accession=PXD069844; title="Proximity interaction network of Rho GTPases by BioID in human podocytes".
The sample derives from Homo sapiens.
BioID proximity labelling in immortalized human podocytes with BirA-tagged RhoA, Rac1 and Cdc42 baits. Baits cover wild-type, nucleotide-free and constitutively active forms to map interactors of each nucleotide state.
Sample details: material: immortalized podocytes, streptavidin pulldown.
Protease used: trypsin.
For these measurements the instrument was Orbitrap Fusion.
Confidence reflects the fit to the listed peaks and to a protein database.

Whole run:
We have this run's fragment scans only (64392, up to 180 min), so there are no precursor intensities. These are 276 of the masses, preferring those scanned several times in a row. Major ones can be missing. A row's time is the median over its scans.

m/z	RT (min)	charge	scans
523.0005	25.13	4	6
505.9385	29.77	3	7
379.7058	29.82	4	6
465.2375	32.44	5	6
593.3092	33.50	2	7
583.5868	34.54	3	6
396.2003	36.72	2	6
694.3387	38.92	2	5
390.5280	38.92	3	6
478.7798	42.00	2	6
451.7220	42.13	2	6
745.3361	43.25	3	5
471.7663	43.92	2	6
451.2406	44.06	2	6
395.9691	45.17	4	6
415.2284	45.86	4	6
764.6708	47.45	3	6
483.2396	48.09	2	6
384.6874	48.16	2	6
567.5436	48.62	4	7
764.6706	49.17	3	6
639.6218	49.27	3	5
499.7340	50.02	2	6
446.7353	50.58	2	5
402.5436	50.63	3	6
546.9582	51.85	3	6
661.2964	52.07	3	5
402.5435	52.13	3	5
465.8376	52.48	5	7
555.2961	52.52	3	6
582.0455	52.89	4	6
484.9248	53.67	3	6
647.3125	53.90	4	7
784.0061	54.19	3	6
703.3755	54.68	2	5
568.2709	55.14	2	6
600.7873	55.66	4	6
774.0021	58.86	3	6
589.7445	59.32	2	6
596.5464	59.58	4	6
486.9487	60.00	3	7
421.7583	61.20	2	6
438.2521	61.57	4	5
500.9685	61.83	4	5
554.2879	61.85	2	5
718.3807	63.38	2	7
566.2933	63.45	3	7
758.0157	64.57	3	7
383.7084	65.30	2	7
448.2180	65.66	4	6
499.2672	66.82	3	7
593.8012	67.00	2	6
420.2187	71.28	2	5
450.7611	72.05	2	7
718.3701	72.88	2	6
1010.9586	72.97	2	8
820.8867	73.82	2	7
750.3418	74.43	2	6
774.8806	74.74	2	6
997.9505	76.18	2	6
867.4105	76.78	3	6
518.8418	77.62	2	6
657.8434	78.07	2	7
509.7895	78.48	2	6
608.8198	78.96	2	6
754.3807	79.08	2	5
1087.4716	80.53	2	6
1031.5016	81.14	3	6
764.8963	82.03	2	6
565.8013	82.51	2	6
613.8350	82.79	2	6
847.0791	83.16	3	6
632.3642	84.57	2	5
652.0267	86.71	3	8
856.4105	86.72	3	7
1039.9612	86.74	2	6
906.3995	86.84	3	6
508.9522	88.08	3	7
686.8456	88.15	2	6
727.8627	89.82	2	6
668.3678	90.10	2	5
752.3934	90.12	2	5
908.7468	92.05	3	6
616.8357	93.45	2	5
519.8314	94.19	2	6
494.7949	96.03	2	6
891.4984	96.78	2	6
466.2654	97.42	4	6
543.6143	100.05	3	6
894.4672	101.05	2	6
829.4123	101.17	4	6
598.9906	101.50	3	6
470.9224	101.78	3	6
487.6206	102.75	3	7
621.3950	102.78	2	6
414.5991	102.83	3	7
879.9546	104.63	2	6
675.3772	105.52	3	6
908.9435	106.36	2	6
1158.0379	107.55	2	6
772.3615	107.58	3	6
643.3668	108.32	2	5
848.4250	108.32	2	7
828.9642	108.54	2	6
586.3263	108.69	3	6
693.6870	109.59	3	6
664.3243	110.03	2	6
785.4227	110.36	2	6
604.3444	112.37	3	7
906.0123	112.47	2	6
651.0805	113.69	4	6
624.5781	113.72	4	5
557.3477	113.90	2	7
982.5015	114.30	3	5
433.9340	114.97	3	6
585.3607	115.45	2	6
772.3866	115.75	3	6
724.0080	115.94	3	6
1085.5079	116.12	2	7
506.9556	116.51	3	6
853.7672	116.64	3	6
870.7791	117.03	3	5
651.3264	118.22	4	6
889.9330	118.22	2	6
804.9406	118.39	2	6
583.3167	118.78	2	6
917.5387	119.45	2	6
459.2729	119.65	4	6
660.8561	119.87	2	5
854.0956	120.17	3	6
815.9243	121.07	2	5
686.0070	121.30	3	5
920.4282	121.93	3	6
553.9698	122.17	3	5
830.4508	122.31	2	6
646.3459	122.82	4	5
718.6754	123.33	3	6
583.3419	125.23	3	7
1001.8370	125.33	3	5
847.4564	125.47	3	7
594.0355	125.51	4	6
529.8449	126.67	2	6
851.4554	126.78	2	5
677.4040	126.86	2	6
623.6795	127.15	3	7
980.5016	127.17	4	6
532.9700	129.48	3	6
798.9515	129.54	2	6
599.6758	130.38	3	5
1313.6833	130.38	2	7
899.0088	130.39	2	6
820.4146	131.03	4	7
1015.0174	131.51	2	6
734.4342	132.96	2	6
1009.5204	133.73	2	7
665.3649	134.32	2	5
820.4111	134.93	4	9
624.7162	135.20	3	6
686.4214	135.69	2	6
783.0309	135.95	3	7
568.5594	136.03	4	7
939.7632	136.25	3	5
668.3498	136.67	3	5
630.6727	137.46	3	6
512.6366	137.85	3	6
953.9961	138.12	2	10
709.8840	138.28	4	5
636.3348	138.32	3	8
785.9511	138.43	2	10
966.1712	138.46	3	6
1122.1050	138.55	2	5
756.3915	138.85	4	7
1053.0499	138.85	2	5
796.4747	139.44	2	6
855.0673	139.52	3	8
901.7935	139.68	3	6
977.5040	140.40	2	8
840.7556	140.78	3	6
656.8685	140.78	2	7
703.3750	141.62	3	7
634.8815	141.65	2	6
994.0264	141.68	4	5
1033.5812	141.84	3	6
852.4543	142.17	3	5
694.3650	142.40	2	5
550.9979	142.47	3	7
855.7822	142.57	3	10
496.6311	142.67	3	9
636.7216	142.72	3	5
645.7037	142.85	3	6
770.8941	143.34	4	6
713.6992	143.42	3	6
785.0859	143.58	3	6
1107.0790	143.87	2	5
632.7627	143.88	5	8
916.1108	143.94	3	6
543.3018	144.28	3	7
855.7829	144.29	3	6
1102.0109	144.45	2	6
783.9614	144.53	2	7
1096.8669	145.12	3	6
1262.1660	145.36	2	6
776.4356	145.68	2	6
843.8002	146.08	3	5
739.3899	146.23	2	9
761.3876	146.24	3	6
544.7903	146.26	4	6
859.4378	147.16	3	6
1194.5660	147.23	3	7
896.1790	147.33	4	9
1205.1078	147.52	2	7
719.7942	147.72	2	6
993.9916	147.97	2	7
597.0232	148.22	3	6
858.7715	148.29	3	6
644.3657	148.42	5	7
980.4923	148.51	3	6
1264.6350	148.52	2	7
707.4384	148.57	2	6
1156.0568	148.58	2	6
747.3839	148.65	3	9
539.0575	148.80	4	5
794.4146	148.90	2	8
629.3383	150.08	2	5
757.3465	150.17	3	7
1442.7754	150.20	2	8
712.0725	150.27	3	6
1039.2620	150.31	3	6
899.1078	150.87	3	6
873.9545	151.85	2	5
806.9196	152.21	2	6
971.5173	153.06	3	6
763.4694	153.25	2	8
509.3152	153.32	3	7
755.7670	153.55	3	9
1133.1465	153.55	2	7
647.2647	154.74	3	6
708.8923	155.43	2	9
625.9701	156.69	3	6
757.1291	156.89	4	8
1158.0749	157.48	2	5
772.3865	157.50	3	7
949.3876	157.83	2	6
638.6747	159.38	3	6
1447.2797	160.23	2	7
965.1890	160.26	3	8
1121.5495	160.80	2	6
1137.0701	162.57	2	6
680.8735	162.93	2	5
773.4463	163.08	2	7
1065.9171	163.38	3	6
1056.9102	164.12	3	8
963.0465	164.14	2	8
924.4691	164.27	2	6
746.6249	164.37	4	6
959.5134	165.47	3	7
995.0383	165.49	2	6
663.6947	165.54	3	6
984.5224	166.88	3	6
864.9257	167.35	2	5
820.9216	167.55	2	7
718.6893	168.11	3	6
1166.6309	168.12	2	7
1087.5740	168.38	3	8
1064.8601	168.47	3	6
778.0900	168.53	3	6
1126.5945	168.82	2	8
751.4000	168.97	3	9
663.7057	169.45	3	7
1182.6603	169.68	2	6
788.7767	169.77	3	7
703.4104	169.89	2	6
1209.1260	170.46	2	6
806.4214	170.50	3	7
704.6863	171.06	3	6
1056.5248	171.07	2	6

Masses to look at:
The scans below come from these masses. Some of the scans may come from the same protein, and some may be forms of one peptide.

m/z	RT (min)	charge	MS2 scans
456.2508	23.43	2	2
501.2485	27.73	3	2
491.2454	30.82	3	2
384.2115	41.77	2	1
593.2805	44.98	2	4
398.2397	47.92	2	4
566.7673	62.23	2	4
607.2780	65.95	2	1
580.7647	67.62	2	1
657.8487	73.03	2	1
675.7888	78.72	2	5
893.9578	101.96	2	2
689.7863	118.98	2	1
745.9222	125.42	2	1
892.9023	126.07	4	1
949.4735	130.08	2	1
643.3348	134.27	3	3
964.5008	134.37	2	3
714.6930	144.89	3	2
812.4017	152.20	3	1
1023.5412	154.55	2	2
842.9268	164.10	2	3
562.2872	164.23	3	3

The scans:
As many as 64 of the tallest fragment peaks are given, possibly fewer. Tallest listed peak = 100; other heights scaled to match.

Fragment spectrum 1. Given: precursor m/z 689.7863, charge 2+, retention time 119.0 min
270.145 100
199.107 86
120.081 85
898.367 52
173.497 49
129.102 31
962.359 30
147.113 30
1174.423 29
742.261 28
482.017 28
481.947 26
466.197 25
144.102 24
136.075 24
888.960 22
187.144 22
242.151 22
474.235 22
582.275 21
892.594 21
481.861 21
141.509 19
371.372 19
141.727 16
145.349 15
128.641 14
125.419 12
Best candidate: [+27.9949]-IGAFGYM[+15.9949]EC[+58.0055]SAK
Match probability: 0.90
Source protein: Transforming protein RhoA (RHOA, P61586)
Identified fragments: 120.081 [F immonium] | 129.102 [y(1)-H2O] | 136.075 [Y immonium] | 147.113 [y(1)] | 199.107 [b(2)] | 242.151 [a(3)] | 270.145 [b(3)] | 466.197 [y(4)] | 474.235 [b(5)] | 898.367 [y(8)-CH4SO] | 962.359 [y(8)]

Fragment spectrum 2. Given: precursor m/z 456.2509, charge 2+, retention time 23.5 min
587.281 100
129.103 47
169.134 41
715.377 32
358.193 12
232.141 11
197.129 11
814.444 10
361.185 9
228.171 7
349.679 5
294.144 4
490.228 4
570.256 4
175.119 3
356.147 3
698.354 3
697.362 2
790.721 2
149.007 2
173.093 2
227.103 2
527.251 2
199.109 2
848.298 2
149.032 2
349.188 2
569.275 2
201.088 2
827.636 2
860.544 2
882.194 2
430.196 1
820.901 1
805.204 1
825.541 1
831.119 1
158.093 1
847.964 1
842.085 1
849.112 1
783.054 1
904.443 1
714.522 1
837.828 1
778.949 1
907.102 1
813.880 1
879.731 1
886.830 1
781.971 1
Best candidate: PVKPEEGR
Match probability: 0.99
Source protein: Transforming protein RhoA (RHOA, P61586)
Identified fragments: 158.093 [y(1)-NH3] | 169.134 [a(2)] | 175.119 [y(1)] | 197.129 [b(2)] | 199.109 [internal PE-CO] | 227.103 [internal PE] | 228.171 [internal VK] | 232.141 [y(2)] | 294.144 [y(5)²⁺] | 349.188 [y(6)-H2O²⁺] | 349.679 [y(6)-NH3²⁺] | 356.147 [internal PEE] | 358.193 [y(6)²⁺] | 361.185 [y(3)] | 490.228 [y(4)] | 569.275 [y(5)-H2O] | 570.256 [y(5)-NH3] | 587.281 [y(5)] | 697.362 [y(6)-H2O] | 698.354 [y(6)-NH3] | 715.377 [y(6)] | 814.444 [y(7)]

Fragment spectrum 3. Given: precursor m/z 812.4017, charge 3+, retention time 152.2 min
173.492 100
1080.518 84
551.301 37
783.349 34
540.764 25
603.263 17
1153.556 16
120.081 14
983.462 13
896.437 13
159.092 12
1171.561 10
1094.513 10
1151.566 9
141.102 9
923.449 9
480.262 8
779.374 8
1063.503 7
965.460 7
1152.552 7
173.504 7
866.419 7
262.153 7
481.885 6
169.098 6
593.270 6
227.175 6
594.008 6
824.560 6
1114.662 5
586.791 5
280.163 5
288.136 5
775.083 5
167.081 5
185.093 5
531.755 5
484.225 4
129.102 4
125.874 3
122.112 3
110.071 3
Best candidate: APPWVPAM[+15.9949]GFTLAPSLGC[+58.0055]FVGSR
Match probability: 0.98
Source protein: Translocator protein (TSPO, P30536)
Identified fragments: 120.081 [F immonium] | 141.102 [a(2)] | 159.092 [W immonium] | 167.081 [internal PS-H2O] | 169.098 [b(2)] | 185.093 [internal PS] | 262.153 [y(2)] | 480.262 [internal PPWV] | 531.755 [y(10)-H2O²⁺] | 540.764 [y(10)²⁺] | 551.301 [b(5)] | 783.349 [y(7)] | 866.419 [b(8)] | 896.437 [y(8)] | 923.449 [b(9)] | 965.460 [y(9)-H2O] | 983.462 [y(9)] | 1063.503 [y(10)-NH3] | 1080.518 [y(10)] | 1151.566 [y(11)] | 1153.556 [b(11)-H2O] | 1171.561 [b(11)]

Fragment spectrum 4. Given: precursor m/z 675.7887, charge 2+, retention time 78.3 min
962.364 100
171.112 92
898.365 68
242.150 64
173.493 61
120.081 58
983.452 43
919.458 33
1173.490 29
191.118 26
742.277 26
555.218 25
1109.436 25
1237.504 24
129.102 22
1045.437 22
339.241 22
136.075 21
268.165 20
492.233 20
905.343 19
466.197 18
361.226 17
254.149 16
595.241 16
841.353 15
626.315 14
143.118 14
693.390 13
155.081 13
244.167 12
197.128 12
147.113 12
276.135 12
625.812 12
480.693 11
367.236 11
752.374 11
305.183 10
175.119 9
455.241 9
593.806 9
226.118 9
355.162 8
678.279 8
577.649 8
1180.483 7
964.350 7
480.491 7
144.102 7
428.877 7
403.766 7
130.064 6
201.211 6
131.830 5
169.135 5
Compared with scan 1, this peptide measures about 28.00 Da lighter. The peaks in common include that scan's y(1), y(4) and y(8). Moved by the same mass: that scan's b(2) to 171.112, b(3) to 242.150.
Best candidate: IGAFGYM[+15.9949]EC[+58.0055]SAK
Match probability: 0.99
Source protein: Transforming protein RhoA (RHOA, P61586)
Identified fragments: 120.081 [F immonium] | 129.102 [y(1)-H2O] | 136.075 [Y immonium] | 143.118 [a(2)] | 147.113 [y(1)] | 171.112 [b(2)] | 242.150 [b(3)] | 276.135 [internal GAF] | 305.183 [y(3)] | 466.197 [y(4)] | 555.218 [y(9)²⁺] | 595.241 [y(5)] | 678.279 [y(6)-CH4SO] | 742.277 [y(6)] | 898.365 [y(8)-CH4SO] | 905.343 [y(7)] | 962.364 [y(8)] | 1045.437 [y(9)-CH4SO] | 1109.436 [y(9)] | 1173.490 [y(11)-CH4SO] | 1180.483 [y(10)] | 1237.504 [y(11)]

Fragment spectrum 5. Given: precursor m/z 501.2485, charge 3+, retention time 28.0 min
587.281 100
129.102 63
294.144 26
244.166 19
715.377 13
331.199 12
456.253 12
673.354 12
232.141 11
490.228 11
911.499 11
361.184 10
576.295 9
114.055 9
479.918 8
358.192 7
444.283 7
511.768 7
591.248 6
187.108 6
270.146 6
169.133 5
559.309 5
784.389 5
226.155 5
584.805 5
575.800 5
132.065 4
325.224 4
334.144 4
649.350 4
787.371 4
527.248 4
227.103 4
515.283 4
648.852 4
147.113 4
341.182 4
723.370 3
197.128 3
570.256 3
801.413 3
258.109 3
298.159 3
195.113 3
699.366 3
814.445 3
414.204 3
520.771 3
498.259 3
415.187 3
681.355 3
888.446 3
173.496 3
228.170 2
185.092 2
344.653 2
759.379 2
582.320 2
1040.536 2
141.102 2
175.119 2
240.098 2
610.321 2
Relative to scan 2, this peptide measures about 590.24 Da heavier. Recurring here: that scan's y(2), y(3), y(4), y(5), y(5)²⁺, y(6), y(6)²⁺ and y(7). Shifted by that mass: scan 2's b(2) to 787.371 (b(6) here).
Best candidate: M[+15.9949]K[+58.0055]QEPVKPEEGR
Match probability: 0.75
Source protein: Transforming protein RhoA (RHOA, P61586), if the peptide is right
Identified fragments: 169.133 [internal PV-CO] | 175.119 [y(1)] | 197.128 [internal PV] | 226.155 [internal KP] | 227.103 [internal EP] | 228.170 [internal VK] | 232.141 [y(2)] | 240.098 [internal QE-H2O] | 258.109 [internal QE] | 270.146 [b(2)-CH4SO] | 294.144 [y(5)²⁺] | 325.224 [internal PVK] | 334.144 [b(2)] | 344.653 [b(5)²⁺] | 358.192 [y(6)²⁺] | 361.184 [y(3)] | 456.253 [y(8)²⁺] | 479.918 [parent-CH4SO³⁺] | 490.228 [y(4)] | 511.768 [y(9)-H2O²⁺] | 520.771 [y(9)²⁺] | 527.248 [b(4)-CH4SO] | 570.256 [y(5)-NH3] | 575.800 [y(10)-H2O²⁺] | 576.295 [y(10)-NH3²⁺] | 584.805 [y(10)²⁺] | 587.281 [y(5)] | 591.248 [b(4)] | 715.377 [y(6)] | 723.370 [b(6)-CH4SO] | 759.379 [a(6)] | 787.371 [b(6)] | 814.445 [y(7)] | 911.499 [y(8)] | 1040.536 [y(9)]

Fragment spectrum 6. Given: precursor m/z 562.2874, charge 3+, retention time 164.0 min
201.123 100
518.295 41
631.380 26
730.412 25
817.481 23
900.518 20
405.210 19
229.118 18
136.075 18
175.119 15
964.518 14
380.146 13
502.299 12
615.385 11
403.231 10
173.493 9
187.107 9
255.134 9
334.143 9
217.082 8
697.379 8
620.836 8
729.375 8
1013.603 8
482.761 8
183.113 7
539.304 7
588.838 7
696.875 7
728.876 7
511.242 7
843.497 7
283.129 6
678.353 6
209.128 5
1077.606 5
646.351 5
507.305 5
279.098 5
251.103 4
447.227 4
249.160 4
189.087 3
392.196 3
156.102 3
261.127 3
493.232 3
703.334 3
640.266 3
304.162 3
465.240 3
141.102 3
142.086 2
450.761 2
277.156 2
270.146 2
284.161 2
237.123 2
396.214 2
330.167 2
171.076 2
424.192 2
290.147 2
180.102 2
Best candidate: DLTDYLM[+15.9949]K[+58.0055]ILTER
Match probability: 0.75
Source protein: Actin, cytoplasmic 2 (ACTG1, P63261) (or a close relative), if the peptide is right
Identified fragments: 136.075 [Y immonium] | 175.119 [y(1)] | 189.087 [internal TD-CO] | 201.123 [a(2)] | 217.082 [internal TD] | 229.118 [b(2)] | 249.160 [internal YL-CO] | 251.103 [internal DY-CO] | 261.127 [internal LM[+15.9949]] | 277.156 [internal YL] | 279.098 [internal DY] | 304.162 [y(2)] | 330.167 [b(3)] | 334.143 [internal M[+15.9949]K[+58.0055]] | 380.146 [internal TDY] | 405.210 [y(3)] | 424.192 [internal YLM[+15.9949]] | 447.227 [internal LM[+15.9949]K[+58.0055]] | 450.761 [y(7)-CH4SO²⁺] | 482.761 [y(7)²⁺] | 493.232 [internal LTDY] | 507.305 [y(8)-CH4SO²⁺] | 518.295 [y(4)] | 539.304 [y(8)²⁺] | 588.838 [y(9)-CH4SO²⁺] | 620.836 [y(9)²⁺] | 631.380 [y(5)] | 646.351 [y(10)-CH4SO²⁺] | 678.353 [y(10)²⁺] | 696.875 [y(11)-CH4SO²⁺] | 697.379 [y(11)-CH4SO²⁺+i] | 703.334 [b(6)-H2O] | 728.876 [y(11)²⁺] | 729.375 [y(11)²⁺+i] | 817.481 [y(6)] | 900.518 [y(7)-CH4SO] | 964.518 [y(7)] | 1013.603 [y(8)-CH4SO] | 1077.606 [y(8)]

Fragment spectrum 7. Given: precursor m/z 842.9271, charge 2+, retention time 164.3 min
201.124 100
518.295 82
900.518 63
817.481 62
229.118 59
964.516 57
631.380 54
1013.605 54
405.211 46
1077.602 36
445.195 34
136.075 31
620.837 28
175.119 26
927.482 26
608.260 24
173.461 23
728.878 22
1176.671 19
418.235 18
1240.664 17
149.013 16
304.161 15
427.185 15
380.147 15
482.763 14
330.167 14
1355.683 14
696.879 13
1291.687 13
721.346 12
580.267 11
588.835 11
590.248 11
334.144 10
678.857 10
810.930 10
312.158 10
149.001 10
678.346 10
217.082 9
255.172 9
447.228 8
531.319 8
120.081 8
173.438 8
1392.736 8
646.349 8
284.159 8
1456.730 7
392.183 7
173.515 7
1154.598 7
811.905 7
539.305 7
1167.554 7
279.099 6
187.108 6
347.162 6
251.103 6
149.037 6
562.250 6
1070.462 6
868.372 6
Best candidate: DLTDYLM[+15.9949]K[+58.0055]ILTER
Match probability: 0.75
Source protein: Actin, cytoplasmic 2 (ACTG1, P63261) (or a close relative), if the peptide is right
Identified fragments: 136.075 [Y immonium] | 175.119 [y(1)] | 201.124 [a(2)] | 217.082 [internal TD] | 229.118 [b(2)] | 251.103 [internal DY-CO] | 279.099 [internal DY] | 304.161 [y(2)] | 312.158 [b(3)-H2O] | 330.167 [b(3)] | 334.144 [internal M[+15.9949]K[+58.0055]] | 380.147 [internal TDY] | 392.183 [internal DYL] | 405.211 [y(3)] | 427.185 [b(4)-H2O] | 445.195 [b(4)] | 447.228 [internal LM[+15.9949]K[+58.0055]] | 482.763 [y(7)²⁺] | 518.295 [y(4)] | 539.305 [y(8)²⁺] | 580.267 [a(5)] | 588.835 [y(9)-CH4SO²⁺] | 590.248 [b(5)-H2O] | 608.260 [b(5)] | 620.837 [y(9)²⁺] | 631.380 [y(5)] | 646.349 [y(10)-CH4SO²⁺] | 678.346 [y(10)²⁺] | 696.879 [y(11)-CH4SO²⁺] | 721.346 [b(6)] | 728.878 [y(11)²⁺] | 810.930 [parent-CH4SO²⁺] | 817.481 [y(6)] | 868.372 [b(7)] | 900.518 [y(7)-CH4SO] | 964.516 [y(7)] | 1013.605 [y(8)-CH4SO] | 1077.602 [y(8)] | 1167.554 [b(9)] | 1176.671 [y(9)-CH4SO] | 1240.664 [y(9)] | 1291.687 [y(10)-CH4SO] | 1355.683 [y(10)] | 1392.736 [y(11)-CH4SO] | 1456.730 [y(11)]

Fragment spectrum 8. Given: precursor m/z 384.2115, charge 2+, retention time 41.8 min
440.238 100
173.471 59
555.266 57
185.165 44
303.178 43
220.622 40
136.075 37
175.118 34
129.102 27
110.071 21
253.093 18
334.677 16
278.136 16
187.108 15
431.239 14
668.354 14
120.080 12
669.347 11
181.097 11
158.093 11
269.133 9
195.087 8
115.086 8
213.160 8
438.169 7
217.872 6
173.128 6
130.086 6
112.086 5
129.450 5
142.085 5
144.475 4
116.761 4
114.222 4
Best candidate: VIHDGAR
Match probability: 0.30
Competing matches: VIDHGAR (0.10)
These differ by one swap of neighbours.
Source protein: RING finger protein 32 (RNF32, Q9H0A6), if the peptide is right
Identified fragments, assuming the first: 110.071 [H immonium] | 112.086 [R-NH3 immonium] | 158.093 [y(1)-NH3] | 175.118 [y(1)] | 185.165 [a(2)] | 213.160 [b(2)] | 269.133 [y(5)-H2O²⁺] | 278.136 [y(5)²⁺] | 303.178 [y(3)] | 334.677 [y(6)²⁺] | 555.266 [y(5)] | 668.354 [y(6)]

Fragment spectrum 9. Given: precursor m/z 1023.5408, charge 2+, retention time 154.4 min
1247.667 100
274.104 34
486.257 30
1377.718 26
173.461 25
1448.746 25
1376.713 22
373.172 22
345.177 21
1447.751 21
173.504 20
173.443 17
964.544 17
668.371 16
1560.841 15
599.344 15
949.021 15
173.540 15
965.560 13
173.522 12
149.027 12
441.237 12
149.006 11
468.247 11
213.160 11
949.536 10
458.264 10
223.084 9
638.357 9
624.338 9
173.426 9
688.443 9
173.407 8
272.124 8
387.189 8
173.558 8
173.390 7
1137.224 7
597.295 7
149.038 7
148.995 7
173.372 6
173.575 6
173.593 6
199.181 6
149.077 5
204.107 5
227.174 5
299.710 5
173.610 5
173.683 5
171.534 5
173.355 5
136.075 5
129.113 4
Best candidate: TGDVLLAEPADFESLLLSR
Match probability: 0.90
Source protein: Probable ATP-dependent RNA helicase DDX20 (DDX20, Q9UHI6)
Identified fragments: 129.113 [R immonium] | 213.160 [internal VL] | 272.124 [internal GDV] | 274.104 [b(3)] | 345.177 [a(4)] | 373.172 [b(4)] | 458.264 [a(5)] | 468.247 [b(5)-H2O] | 486.257 [b(5)] | 599.344 [b(6)] | 624.338 [y(11)²⁺] | 688.443 [y(6)] | 964.544 [y(8)] | 1247.667 [y(11)] | 1376.713 [y(12)] | 1377.718 [y(12)+i] | 1447.751 [y(13)] | 1448.746 [y(13)+i] | 1560.841 [y(14)]

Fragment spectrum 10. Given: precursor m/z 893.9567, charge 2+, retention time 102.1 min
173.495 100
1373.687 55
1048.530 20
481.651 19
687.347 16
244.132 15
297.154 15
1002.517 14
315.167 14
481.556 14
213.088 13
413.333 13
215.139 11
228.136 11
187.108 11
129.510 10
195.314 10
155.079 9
Best candidate: VSQVIM[+15.9949]EKSTMLYNK
Match probability: 0.35
Competing matches: VSQVIMEKSTM[+15.9949]LYNK (0.25)
The doubt is over which residue is modified.
Source protein: PC4 and SFRS1-interacting protein (PSIP1, O75475), if the peptide is right
Identified fragments, assuming the first: 187.108 [b(2)] | 244.132 [y(2)-NH3] | 297.154 [b(3)-H2O] | 315.167 [b(3)] | 687.347 [y(11)²⁺] | 1373.687 [y(11)]

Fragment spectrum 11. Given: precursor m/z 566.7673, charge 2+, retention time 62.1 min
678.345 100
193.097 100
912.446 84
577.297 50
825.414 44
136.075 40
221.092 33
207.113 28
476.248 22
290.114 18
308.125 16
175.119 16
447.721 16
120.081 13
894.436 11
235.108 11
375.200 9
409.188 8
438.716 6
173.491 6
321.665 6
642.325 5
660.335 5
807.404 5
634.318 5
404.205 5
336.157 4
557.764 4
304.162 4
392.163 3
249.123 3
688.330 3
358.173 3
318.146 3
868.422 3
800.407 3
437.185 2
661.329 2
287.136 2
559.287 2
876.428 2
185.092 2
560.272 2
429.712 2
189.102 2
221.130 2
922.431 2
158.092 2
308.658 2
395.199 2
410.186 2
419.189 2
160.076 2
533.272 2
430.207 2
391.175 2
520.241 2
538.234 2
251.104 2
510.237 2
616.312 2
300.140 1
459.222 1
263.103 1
Best candidate: GYSFTTTAER
Match probability: 0.99
Source protein: Actin, cytoplasmic 2 (ACTG1, P63261) (or a close relative)
Identified fragments: 120.081 [F immonium] | 136.075 [Y immonium] | 158.092 [y(1)-NH3] | 175.119 [y(1)] | 193.097 [a(2)] | 207.113 [internal SF-CO] | 221.092 [b(2)] | 221.130 [internal FT-CO] | 235.108 [internal SF] | 249.123 [internal FT] | 251.104 [internal YS] | 287.136 [y(2)-NH3] | 290.114 [b(3)-H2O] | 304.162 [y(2)] | 308.125 [b(3)] | 318.146 [internal SFT-H2O] | 336.157 [internal SFT] | 358.173 [y(3)-NH3] | 375.200 [y(3)] | 404.205 [y(7)-H2O²⁺] | 437.185 [b(4)-H2O] | 447.721 [y(8)-H2O²⁺] | 459.222 [y(4)-NH3] | 476.248 [y(4)] | 538.234 [b(5)-H2O] | 557.764 [parent-H2O²⁺] | 559.287 [y(5)-H2O] | 560.272 [y(5)-NH3] | 577.297 [y(5)] | 660.335 [y(6)-H2O] | 678.345 [y(6)] | 807.404 [y(7)-H2O] | 825.414 [y(7)] | 894.436 [y(8)-H2O] | 912.446 [y(8)]

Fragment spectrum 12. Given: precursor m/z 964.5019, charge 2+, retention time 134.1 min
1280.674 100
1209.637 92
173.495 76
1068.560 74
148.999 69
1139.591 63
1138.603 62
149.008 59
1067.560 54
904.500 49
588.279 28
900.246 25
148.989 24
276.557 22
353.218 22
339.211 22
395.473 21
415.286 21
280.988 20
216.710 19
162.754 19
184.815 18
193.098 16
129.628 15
Best candidate: VGLTNYAAAYC[+58.0055]TGLLLAR
Match probability: 0.90
Source protein: Large ribosomal subunit protein uL18 (RPL5, P46777)
Identified fragments: 353.218 [b(4)-H2O] | 904.500 [y(8)] | 1067.560 [y(9)] | 1138.603 [y(10)] | 1209.637 [y(11)] | 1280.674 [y(12)]

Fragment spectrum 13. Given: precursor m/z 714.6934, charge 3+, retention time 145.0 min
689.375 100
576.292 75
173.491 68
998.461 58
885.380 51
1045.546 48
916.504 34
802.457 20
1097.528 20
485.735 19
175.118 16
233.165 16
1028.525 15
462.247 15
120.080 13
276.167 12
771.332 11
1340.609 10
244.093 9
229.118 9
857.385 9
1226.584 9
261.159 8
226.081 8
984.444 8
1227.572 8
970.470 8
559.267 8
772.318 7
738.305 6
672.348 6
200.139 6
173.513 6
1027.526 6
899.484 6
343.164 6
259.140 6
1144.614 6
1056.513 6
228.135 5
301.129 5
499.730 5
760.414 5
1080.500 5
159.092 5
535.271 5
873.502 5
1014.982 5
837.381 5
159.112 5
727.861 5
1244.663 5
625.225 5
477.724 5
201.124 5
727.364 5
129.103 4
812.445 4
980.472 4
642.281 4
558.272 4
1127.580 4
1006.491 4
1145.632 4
Best candidate: IFEDHENLVENLLNWTR
Match probability: 0.99
Source protein: Ras-associated and pleckstrin homology domains-containing protein 1 (RAPH1, Q70E73)
Identified fragments: 120.080 [F immonium] | 159.092 [W immonium] | 175.118 [y(1)] | 200.139 [internal NL-CO] | 201.124 [internal VE-CO] | 226.081 [internal EN-H2O] | 228.135 [internal NL] | 229.118 [internal VE] | 233.165 [a(2)] | 244.093 [internal EN] | 259.140 [y(2)-NH3] | 261.159 [b(2)] | 276.167 [y(2)] | 301.129 [internal NW] | 343.164 [internal VEN] | 462.247 [y(3)] | 499.730 [b(8)²⁺] | 558.272 [y(4)-H2O] | 559.267 [y(4)-NH3] | 576.292 [y(4)] | 642.281 [b(5)] | 672.348 [y(5)-NH3] | 689.375 [y(5)] | 727.364 [b(12)²⁺] | 727.861 [b(12)²⁺+i] | 771.332 [b(6)] | 802.457 [y(6)] | 857.385 [a(7)] | 885.380 [b(7)] | 899.484 [y(7)-NH3] | 916.504 [y(7)] | 970.470 [a(8)] | 998.461 [b(8)] | 1006.491 [y(16)-NH3²⁺] | 1014.982 [y(16)²⁺] | 1027.526 [y(8)-H2O] | 1028.525 [y(8)-NH3] | 1045.546 [y(8)] | 1080.500 [b(9)-NH3] | 1097.528 [b(9)] | 1127.580 [y(9)-NH3] | 1144.614 [y(9)] | 1226.584 [b(10)] | 1340.609 [b(11)]

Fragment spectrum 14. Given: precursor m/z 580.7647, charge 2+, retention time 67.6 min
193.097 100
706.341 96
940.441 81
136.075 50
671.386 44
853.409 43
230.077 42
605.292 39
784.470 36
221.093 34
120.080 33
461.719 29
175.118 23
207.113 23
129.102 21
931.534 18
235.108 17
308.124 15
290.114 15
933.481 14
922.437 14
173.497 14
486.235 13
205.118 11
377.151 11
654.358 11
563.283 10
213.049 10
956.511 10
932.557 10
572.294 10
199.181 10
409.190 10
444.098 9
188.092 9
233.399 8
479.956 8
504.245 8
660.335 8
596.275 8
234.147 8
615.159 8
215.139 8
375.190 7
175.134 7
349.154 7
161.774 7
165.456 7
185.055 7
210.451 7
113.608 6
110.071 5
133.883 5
Relative to scan 11, the neutral mass is about 27.99 Da heavier. Shared peaks include scan 11's b(2), b(3) and y(1). Moved by the same mass: scan 11's y(4) to 504.245, y(5) to 605.292, y(6) to 706.341, y(7) to 853.409, y(8) to 940.441.
Best candidate: GYSFTTT[+27.9949]AER
Match probability: 0.80
Competing matches: GYSFTT[+27.9949]TAER (0.05)
The doubt is over which residue is modified.
Source protein: Actin, cytoplasmic 2 (ACTG1, P63261) (or a close relative)
Identified fragments, assuming the first: 120.080 [F immonium] | 136.075 [Y immonium] | 175.118 [y(1)] | 193.097 [a(2)] | 207.113 [internal SF-CO] | 221.093 [b(2)] | 235.108 [internal SF] | 290.114 [b(3)-H2O] | 308.124 [b(3)] | 461.719 [y(8)-H2O²⁺] | 486.235 [y(4)-H2O] | 504.245 [y(4)] | 605.292 [y(5)] | 706.341 [y(6)] | 853.409 [y(7)] | 922.437 [y(8)-H2O] | 940.441 [y(8)]

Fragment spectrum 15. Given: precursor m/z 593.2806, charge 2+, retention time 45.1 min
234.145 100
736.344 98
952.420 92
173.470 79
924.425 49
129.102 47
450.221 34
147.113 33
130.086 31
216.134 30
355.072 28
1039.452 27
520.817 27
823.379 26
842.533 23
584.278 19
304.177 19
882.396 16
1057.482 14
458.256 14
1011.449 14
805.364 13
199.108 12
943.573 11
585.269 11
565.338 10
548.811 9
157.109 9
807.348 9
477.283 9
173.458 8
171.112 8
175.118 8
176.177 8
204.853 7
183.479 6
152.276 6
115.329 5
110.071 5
Best candidate: RFPGYDSESK
Match probability: 0.99
Source protein: Large ribosomal subunit protein uL18 (RPL5, P46777)
Identified fragments: 129.102 [y(1)-H2O] | 130.086 [y(1)-NH3] | 147.113 [y(1)] | 216.134 [y(2)-H2O] | 234.145 [y(2)] | 304.177 [b(2)] | 450.221 [y(4)] | 458.256 [b(4)] | 584.278 [parent-H2O²⁺] | 736.344 [b(6)] | 805.364 [b(7)-H2O] | 823.379 [b(7)] | 882.396 [y(8)] | 924.425 [a(8)] | 952.420 [b(8)] | 1011.449 [y(9)-H2O] | 1039.452 [b(9)]

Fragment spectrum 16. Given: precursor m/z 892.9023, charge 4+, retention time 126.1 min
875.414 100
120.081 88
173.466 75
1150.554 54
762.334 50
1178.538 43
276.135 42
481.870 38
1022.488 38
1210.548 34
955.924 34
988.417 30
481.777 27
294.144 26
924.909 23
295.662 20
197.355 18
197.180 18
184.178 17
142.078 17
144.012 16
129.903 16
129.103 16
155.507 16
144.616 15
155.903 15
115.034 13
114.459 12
Best candidate: FRC[+58.0055]PEALFQPSFLGM[+15.9949]ESC[+58.0055]GIHETTFNSIM[+15.9949]K
Match probability: 0.60
Source protein: Actin, cytoplasmic 2 (ACTG1, P63261) (or a close relative), if the peptide is right
Identified fragments: 120.081 [F immonium] | 129.103 [y(1)-H2O] | 276.135 [internal FQ] | 294.144 [y(2)] | 762.334 [b(6)] | 875.414 [b(7)] | 955.924 [b(16)-NH3²⁺] | 1022.488 [b(8)] | 1150.554 [b(9)]

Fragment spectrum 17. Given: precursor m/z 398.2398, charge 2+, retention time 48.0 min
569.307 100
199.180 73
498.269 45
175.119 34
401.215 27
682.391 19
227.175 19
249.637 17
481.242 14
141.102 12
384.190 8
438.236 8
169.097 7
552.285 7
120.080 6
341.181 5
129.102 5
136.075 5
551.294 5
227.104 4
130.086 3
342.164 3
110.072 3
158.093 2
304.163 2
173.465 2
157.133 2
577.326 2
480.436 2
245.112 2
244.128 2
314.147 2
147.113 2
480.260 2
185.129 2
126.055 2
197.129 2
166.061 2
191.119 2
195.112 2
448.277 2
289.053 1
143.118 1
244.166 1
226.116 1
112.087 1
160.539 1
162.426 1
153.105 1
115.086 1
Best candidate: IIAPPER
Match probability: 0.99
Source protein: Actin, cytoplasmic 2 (ACTG1, P63261) (or a close relative)
Identified fragments: 112.087 [R-NH3 immonium] | 141.102 [internal AP-CO] | 157.133 [internal IA-CO] | 158.093 [y(1)-NH3] | 169.097 [internal AP] | 175.119 [y(1)] | 185.129 [internal IA] | 195.112 [internal PP] | 199.180 [a(2)] | 227.104 [internal PE] | 227.175 [b(2)] | 249.637 [y(4)²⁺] | 304.163 [y(2)] | 384.190 [y(3)-NH3] | 401.215 [y(3)] | 480.260 [y(4)-H2O] | 481.242 [y(4)-NH3] | 498.269 [y(4)] | 551.294 [y(5)-H2O] | 552.285 [y(5)-NH3] | 569.307 [y(5)] | 682.391 [y(6)]

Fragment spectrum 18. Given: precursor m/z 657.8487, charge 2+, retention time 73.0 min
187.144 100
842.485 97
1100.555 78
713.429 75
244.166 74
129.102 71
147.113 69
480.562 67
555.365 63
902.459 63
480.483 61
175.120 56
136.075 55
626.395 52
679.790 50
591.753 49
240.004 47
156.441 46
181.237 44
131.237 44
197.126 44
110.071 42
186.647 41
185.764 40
Best candidate: LTEEESAPIGIR
Match probability: 0.99
Source protein: Immunoglobulin superfamily member 3 (IGSF3, O75054)
Identified fragments: 175.120 [y(1)] | 187.144 [a(2)] | 197.126 [b(2)-H2O] | 555.365 [y(5)] | 626.395 [y(6)] | 713.429 [y(7)] | 842.485 [y(8)] | 1100.555 [y(10)]

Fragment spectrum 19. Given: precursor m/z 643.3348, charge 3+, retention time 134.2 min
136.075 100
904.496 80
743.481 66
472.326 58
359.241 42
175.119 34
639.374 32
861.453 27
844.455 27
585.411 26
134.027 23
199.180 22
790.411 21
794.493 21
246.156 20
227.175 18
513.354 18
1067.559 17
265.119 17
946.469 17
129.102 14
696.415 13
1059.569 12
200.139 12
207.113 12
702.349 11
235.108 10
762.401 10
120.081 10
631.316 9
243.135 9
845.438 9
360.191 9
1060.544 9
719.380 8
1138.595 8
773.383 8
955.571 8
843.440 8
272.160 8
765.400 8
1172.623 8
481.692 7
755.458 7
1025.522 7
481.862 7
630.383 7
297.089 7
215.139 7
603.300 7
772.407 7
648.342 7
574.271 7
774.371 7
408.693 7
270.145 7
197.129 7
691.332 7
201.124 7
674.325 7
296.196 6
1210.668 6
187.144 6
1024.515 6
Same neutral mass as scan 12, in a different charge state and at about the same time. Recurring here: that scan's y(8), y(9) and y(10).
Best candidate: VGLTNYAAAYC[+58.0055]TGLLLAR
Match probability: 0.99
Source protein: Large ribosomal subunit protein uL18 (RPL5, P46777)
Identified fragments: 129.102 [a(2)] | 136.075 [Y immonium] | 175.119 [y(1)] | 187.144 [internal LT-CO] | 197.129 [internal LT-H2O] | 199.180 [internal LL-CO] | 207.113 [internal YA-CO] | 215.139 [internal LT] | 227.175 [internal LL] | 235.108 [internal YA] | 246.156 [y(2)] | 272.160 [internal GLT] | 359.241 [y(3)] | 472.326 [y(4)] | 585.411 [y(5)] | 631.316 [b(6)-NH3] | 648.342 [b(6)] | 702.349 [b(7)-NH3] | 719.380 [b(7)] | 743.481 [y(7)] | 772.407 [b(8)-H2O] | 773.383 [b(8)-NH3] | 790.411 [b(8)] | 843.440 [b(9)-H2O] | 861.453 [b(9)] | 904.496 [y(8)] | 1024.515 [b(10)] | 1025.522 [b(10)+i] | 1067.559 [y(9)] | 1138.595 [y(10)]

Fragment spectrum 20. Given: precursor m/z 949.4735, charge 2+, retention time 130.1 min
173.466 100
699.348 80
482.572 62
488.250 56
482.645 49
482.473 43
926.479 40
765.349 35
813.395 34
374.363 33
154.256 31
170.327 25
Best candidate: GLQQLASC[+58.0055]LLNPNPSER
Match probability: 0.90
Source protein: Inactive tyrosine-protein kinase PEAK1 (PEAK1, Q9H792)
Identified fragments: 488.250 [y(4)] | 699.348 [y(6)] | 813.395 [y(7)] | 926.479 [y(8)]

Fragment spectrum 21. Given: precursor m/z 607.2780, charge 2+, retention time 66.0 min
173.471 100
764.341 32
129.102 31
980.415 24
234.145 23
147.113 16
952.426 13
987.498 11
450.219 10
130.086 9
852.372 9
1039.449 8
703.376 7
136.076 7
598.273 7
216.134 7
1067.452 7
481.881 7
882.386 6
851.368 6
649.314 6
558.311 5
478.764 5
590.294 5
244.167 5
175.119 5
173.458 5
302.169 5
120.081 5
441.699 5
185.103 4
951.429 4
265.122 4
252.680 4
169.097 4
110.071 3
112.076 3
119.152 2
Compared with scan 15, the neutral mass is about 27.99 Da heavier. Shared peaks include scan 15's y(1), y(2), y(4) and y(8). Shifted by that mass: scan 15's b(6) to 764.341, b(7) to 851.368, b(8) to 980.415, b(9) to 1067.452.
Best candidate: [+27.9949]-RFPGYDSESK
Match probability: 0.85
Source protein: Large ribosomal subunit protein uL18 (RPL5, P46777)
Identified fragments: 120.081 [F immonium] | 129.102 [y(1)-H2O] | 130.086 [y(1)-NH3] | 136.076 [Y immonium] | 147.113 [y(1)] | 185.103 [b(1)] | 216.134 [y(2)-H2O] | 234.145 [y(2)] | 441.699 [y(8)²⁺] | 450.219 [y(4)] | 598.273 [parent-H2O²⁺] | 649.314 [b(5)] | 764.341 [b(6)] | 851.368 [b(7)] | 882.386 [y(8)] | 980.415 [b(8)] | 1039.449 [a(9)] | 1067.452 [b(9)]

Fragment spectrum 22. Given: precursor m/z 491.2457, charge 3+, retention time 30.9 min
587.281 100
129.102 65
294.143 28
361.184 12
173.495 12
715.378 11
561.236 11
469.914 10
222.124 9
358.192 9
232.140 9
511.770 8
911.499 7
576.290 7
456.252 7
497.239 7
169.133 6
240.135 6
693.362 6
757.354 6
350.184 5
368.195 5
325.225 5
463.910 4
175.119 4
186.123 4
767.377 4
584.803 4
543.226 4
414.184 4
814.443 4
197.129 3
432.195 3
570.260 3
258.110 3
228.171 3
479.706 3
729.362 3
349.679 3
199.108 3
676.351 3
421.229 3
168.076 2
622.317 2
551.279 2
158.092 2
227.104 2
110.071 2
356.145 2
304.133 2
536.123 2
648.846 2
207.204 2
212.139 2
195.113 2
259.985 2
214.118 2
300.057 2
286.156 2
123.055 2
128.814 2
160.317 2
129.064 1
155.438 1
Against scan 2, this peptide measures about 560.23 Da heavier. Shared peaks include that scan's y(1), y(2), y(3), y(5), y(5)²⁺, y(6), y(6)²⁺ and y(7). Shifted by that mass: scan 2's b(2) to 757.354 (b(6) here).
Best candidate: [+27.9949]-M[+15.9949]KQEPVKPEEGR
Match probability: 0.90
Source protein: Transforming protein RhoA (RHOA, P61586)
Identified fragments: 158.092 [y(1)-NH3] | 169.133 [internal PV-CO] | 175.119 [y(1)] | 197.129 [internal PV] | 199.108 [internal EP-CO] | 227.104 [internal EP] | 228.171 [internal VK] | 232.140 [y(2)] | 240.135 [b(2)-CH4SO] | 258.110 [internal QE] | 294.143 [y(5)²⁺] | 304.133 [b(2)] | 325.225 [internal PVK] | 349.679 [y(6)-NH3²⁺] | 356.145 [internal PEE] | 358.192 [y(6)²⁺] | 361.184 [y(3)] | 368.195 [b(3)-CH4SO] | 414.184 [b(3)-H2O] | 432.195 [b(3)] | 456.252 [y(8)²⁺] | 469.914 [parent-CH4SO³⁺] | 497.239 [b(4)-CH4SO] | 511.770 [y(9)-H2O²⁺] | 543.226 [b(4)-H2O] | 561.236 [b(4)] | 570.260 [y(5)-NH3] | 576.290 [y(10)-NH3²⁺] | 584.803 [y(10)²⁺] | 587.281 [y(5)] | 648.846 [y(11)²⁺] | 693.362 [b(6)-CH4SO] | 715.378 [y(6)] | 729.362 [a(6)] | 757.354 [b(6)] | 814.443 [y(7)] | 911.499 [y(8)]

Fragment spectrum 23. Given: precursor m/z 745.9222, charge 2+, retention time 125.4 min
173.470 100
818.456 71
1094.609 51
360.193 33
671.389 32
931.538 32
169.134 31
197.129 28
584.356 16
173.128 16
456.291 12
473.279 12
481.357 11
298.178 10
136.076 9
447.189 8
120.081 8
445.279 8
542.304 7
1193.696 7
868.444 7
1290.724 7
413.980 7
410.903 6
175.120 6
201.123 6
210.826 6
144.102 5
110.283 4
Best candidate: SLPVYIFSGAPLAR
Match probability: 0.99
Source protein: SLIT and NTRK-like protein 4 (SLITRK4, Q8IW52)
Identified fragments: 120.081 [F immonium] | 136.076 [Y immonium] | 169.134 [internal PV-CO] | 173.128 [a(2)] | 175.120 [y(1)] | 197.129 [internal PV] | 201.123 [b(2)] | 298.178 [b(3)] | 360.193 [internal PVY] | 456.291 [y(4)] | 473.279 [internal LPVY] | 542.304 [b(5)-H2O] | 584.356 [y(6)] | 671.389 [y(7)] | 818.456 [y(8)] | 931.538 [y(9)] | 1094.609 [y(10)] | 1290.724 [y(12)]

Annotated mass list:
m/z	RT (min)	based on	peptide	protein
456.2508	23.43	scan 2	PVKPEEGR	RHOA
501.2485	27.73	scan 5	M[+15.9949]K[+58.0055]QEPVKPEEGR (uncertain)	RHOA, if the peptide is right
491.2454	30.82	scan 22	[+27.9949]-M[+15.9949]KQEPVKPEEGR	RHOA
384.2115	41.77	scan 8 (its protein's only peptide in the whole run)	VIHDGAR (only a guess)	RNF32, if the peptide is right (rests on one peptide)
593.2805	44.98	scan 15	RFPGYDSESK	RPL5
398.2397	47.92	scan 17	IIAPPER	ACTG1 (or a close relative)
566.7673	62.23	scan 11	GYSFTTTAER	ACTG1 (or a close relative)
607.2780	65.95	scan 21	[+27.9949]-RFPGYDSESK	RPL5
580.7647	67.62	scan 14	GYSFTTT[+27.9949]AER (site uncertain)	ACTG1 (or a close relative)
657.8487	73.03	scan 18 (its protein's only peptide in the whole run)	LTEEESAPIGIR	IGSF3 (rests on one peptide)
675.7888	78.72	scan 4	IGAFGYM[+15.9949]EC[+58.0055]SAK	RHOA
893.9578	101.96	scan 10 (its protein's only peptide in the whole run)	VSQVIM[+15.9949]EKSTMLYNK (only a guess)	PSIP1, if the peptide is right (rests on one peptide)
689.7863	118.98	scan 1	[+27.9949]-IGAFGYM[+15.9949]EC[+58.0055]SAK	RHOA
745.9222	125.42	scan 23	SLPVYIFSGAPLAR	SLITRK4
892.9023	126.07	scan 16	FRC[+58.0055]PEALFQPSFLGM[+15.9949]ESC[+58.0055]GIHETTFNSIM[+15.9949]K (uncertain)	ACTG1 (or a close relative), if the peptide is right
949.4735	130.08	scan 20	GLQQLASC[+58.0055]LLNPNPSER	PEAK1
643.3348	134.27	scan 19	VGLTNYAAAYC[+58.0055]TGLLLAR	RPL5
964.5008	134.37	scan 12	VGLTNYAAAYC[+58.0055]TGLLLAR	RPL5
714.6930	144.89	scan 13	IFEDHENLVENLLNWTR	RAPH1
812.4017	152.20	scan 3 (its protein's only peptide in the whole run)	APPWVPAM[+15.9949]GFTLAPSLGC[+58.0055]FVGSR	TSPO (rests on one peptide)
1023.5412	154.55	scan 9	TGDVLLAEPADFESLLLSR	DDX20
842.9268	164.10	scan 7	DLTDYLM[+15.9949]K[+58.0055]ILTER (uncertain)	ACTG1 (or a close relative), if the peptide is right
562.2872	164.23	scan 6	DLTDYLM[+15.9949]K[+58.0055]ILTER (uncertain)	ACTG1 (or a close relative), if the peptide is right

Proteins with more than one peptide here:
- Scans 1, 2, 4 and 22: 3 peptides of Transforming protein RhoA (RHOA, P61586). These scans cover residues 134-145 and 151-162 of its 193 residues. Scan 5 may belong here too.
- Scans 11, 14 and 17: 2 peptides of Actin, cytoplasmic 2 (ACTG1, P63261). These scans cover residues 197-206 and 329-335 of its 375 residues. Each could also come from a close relative. Scans 6, 7 and 16 may belong here too.
- Scans 12, 15, 19 and 21: 2 peptides of Large ribosomal subunit protein uL18 (RPL5, P46777). These scans cover residues 90-107 and 179-188 of its 297 residues.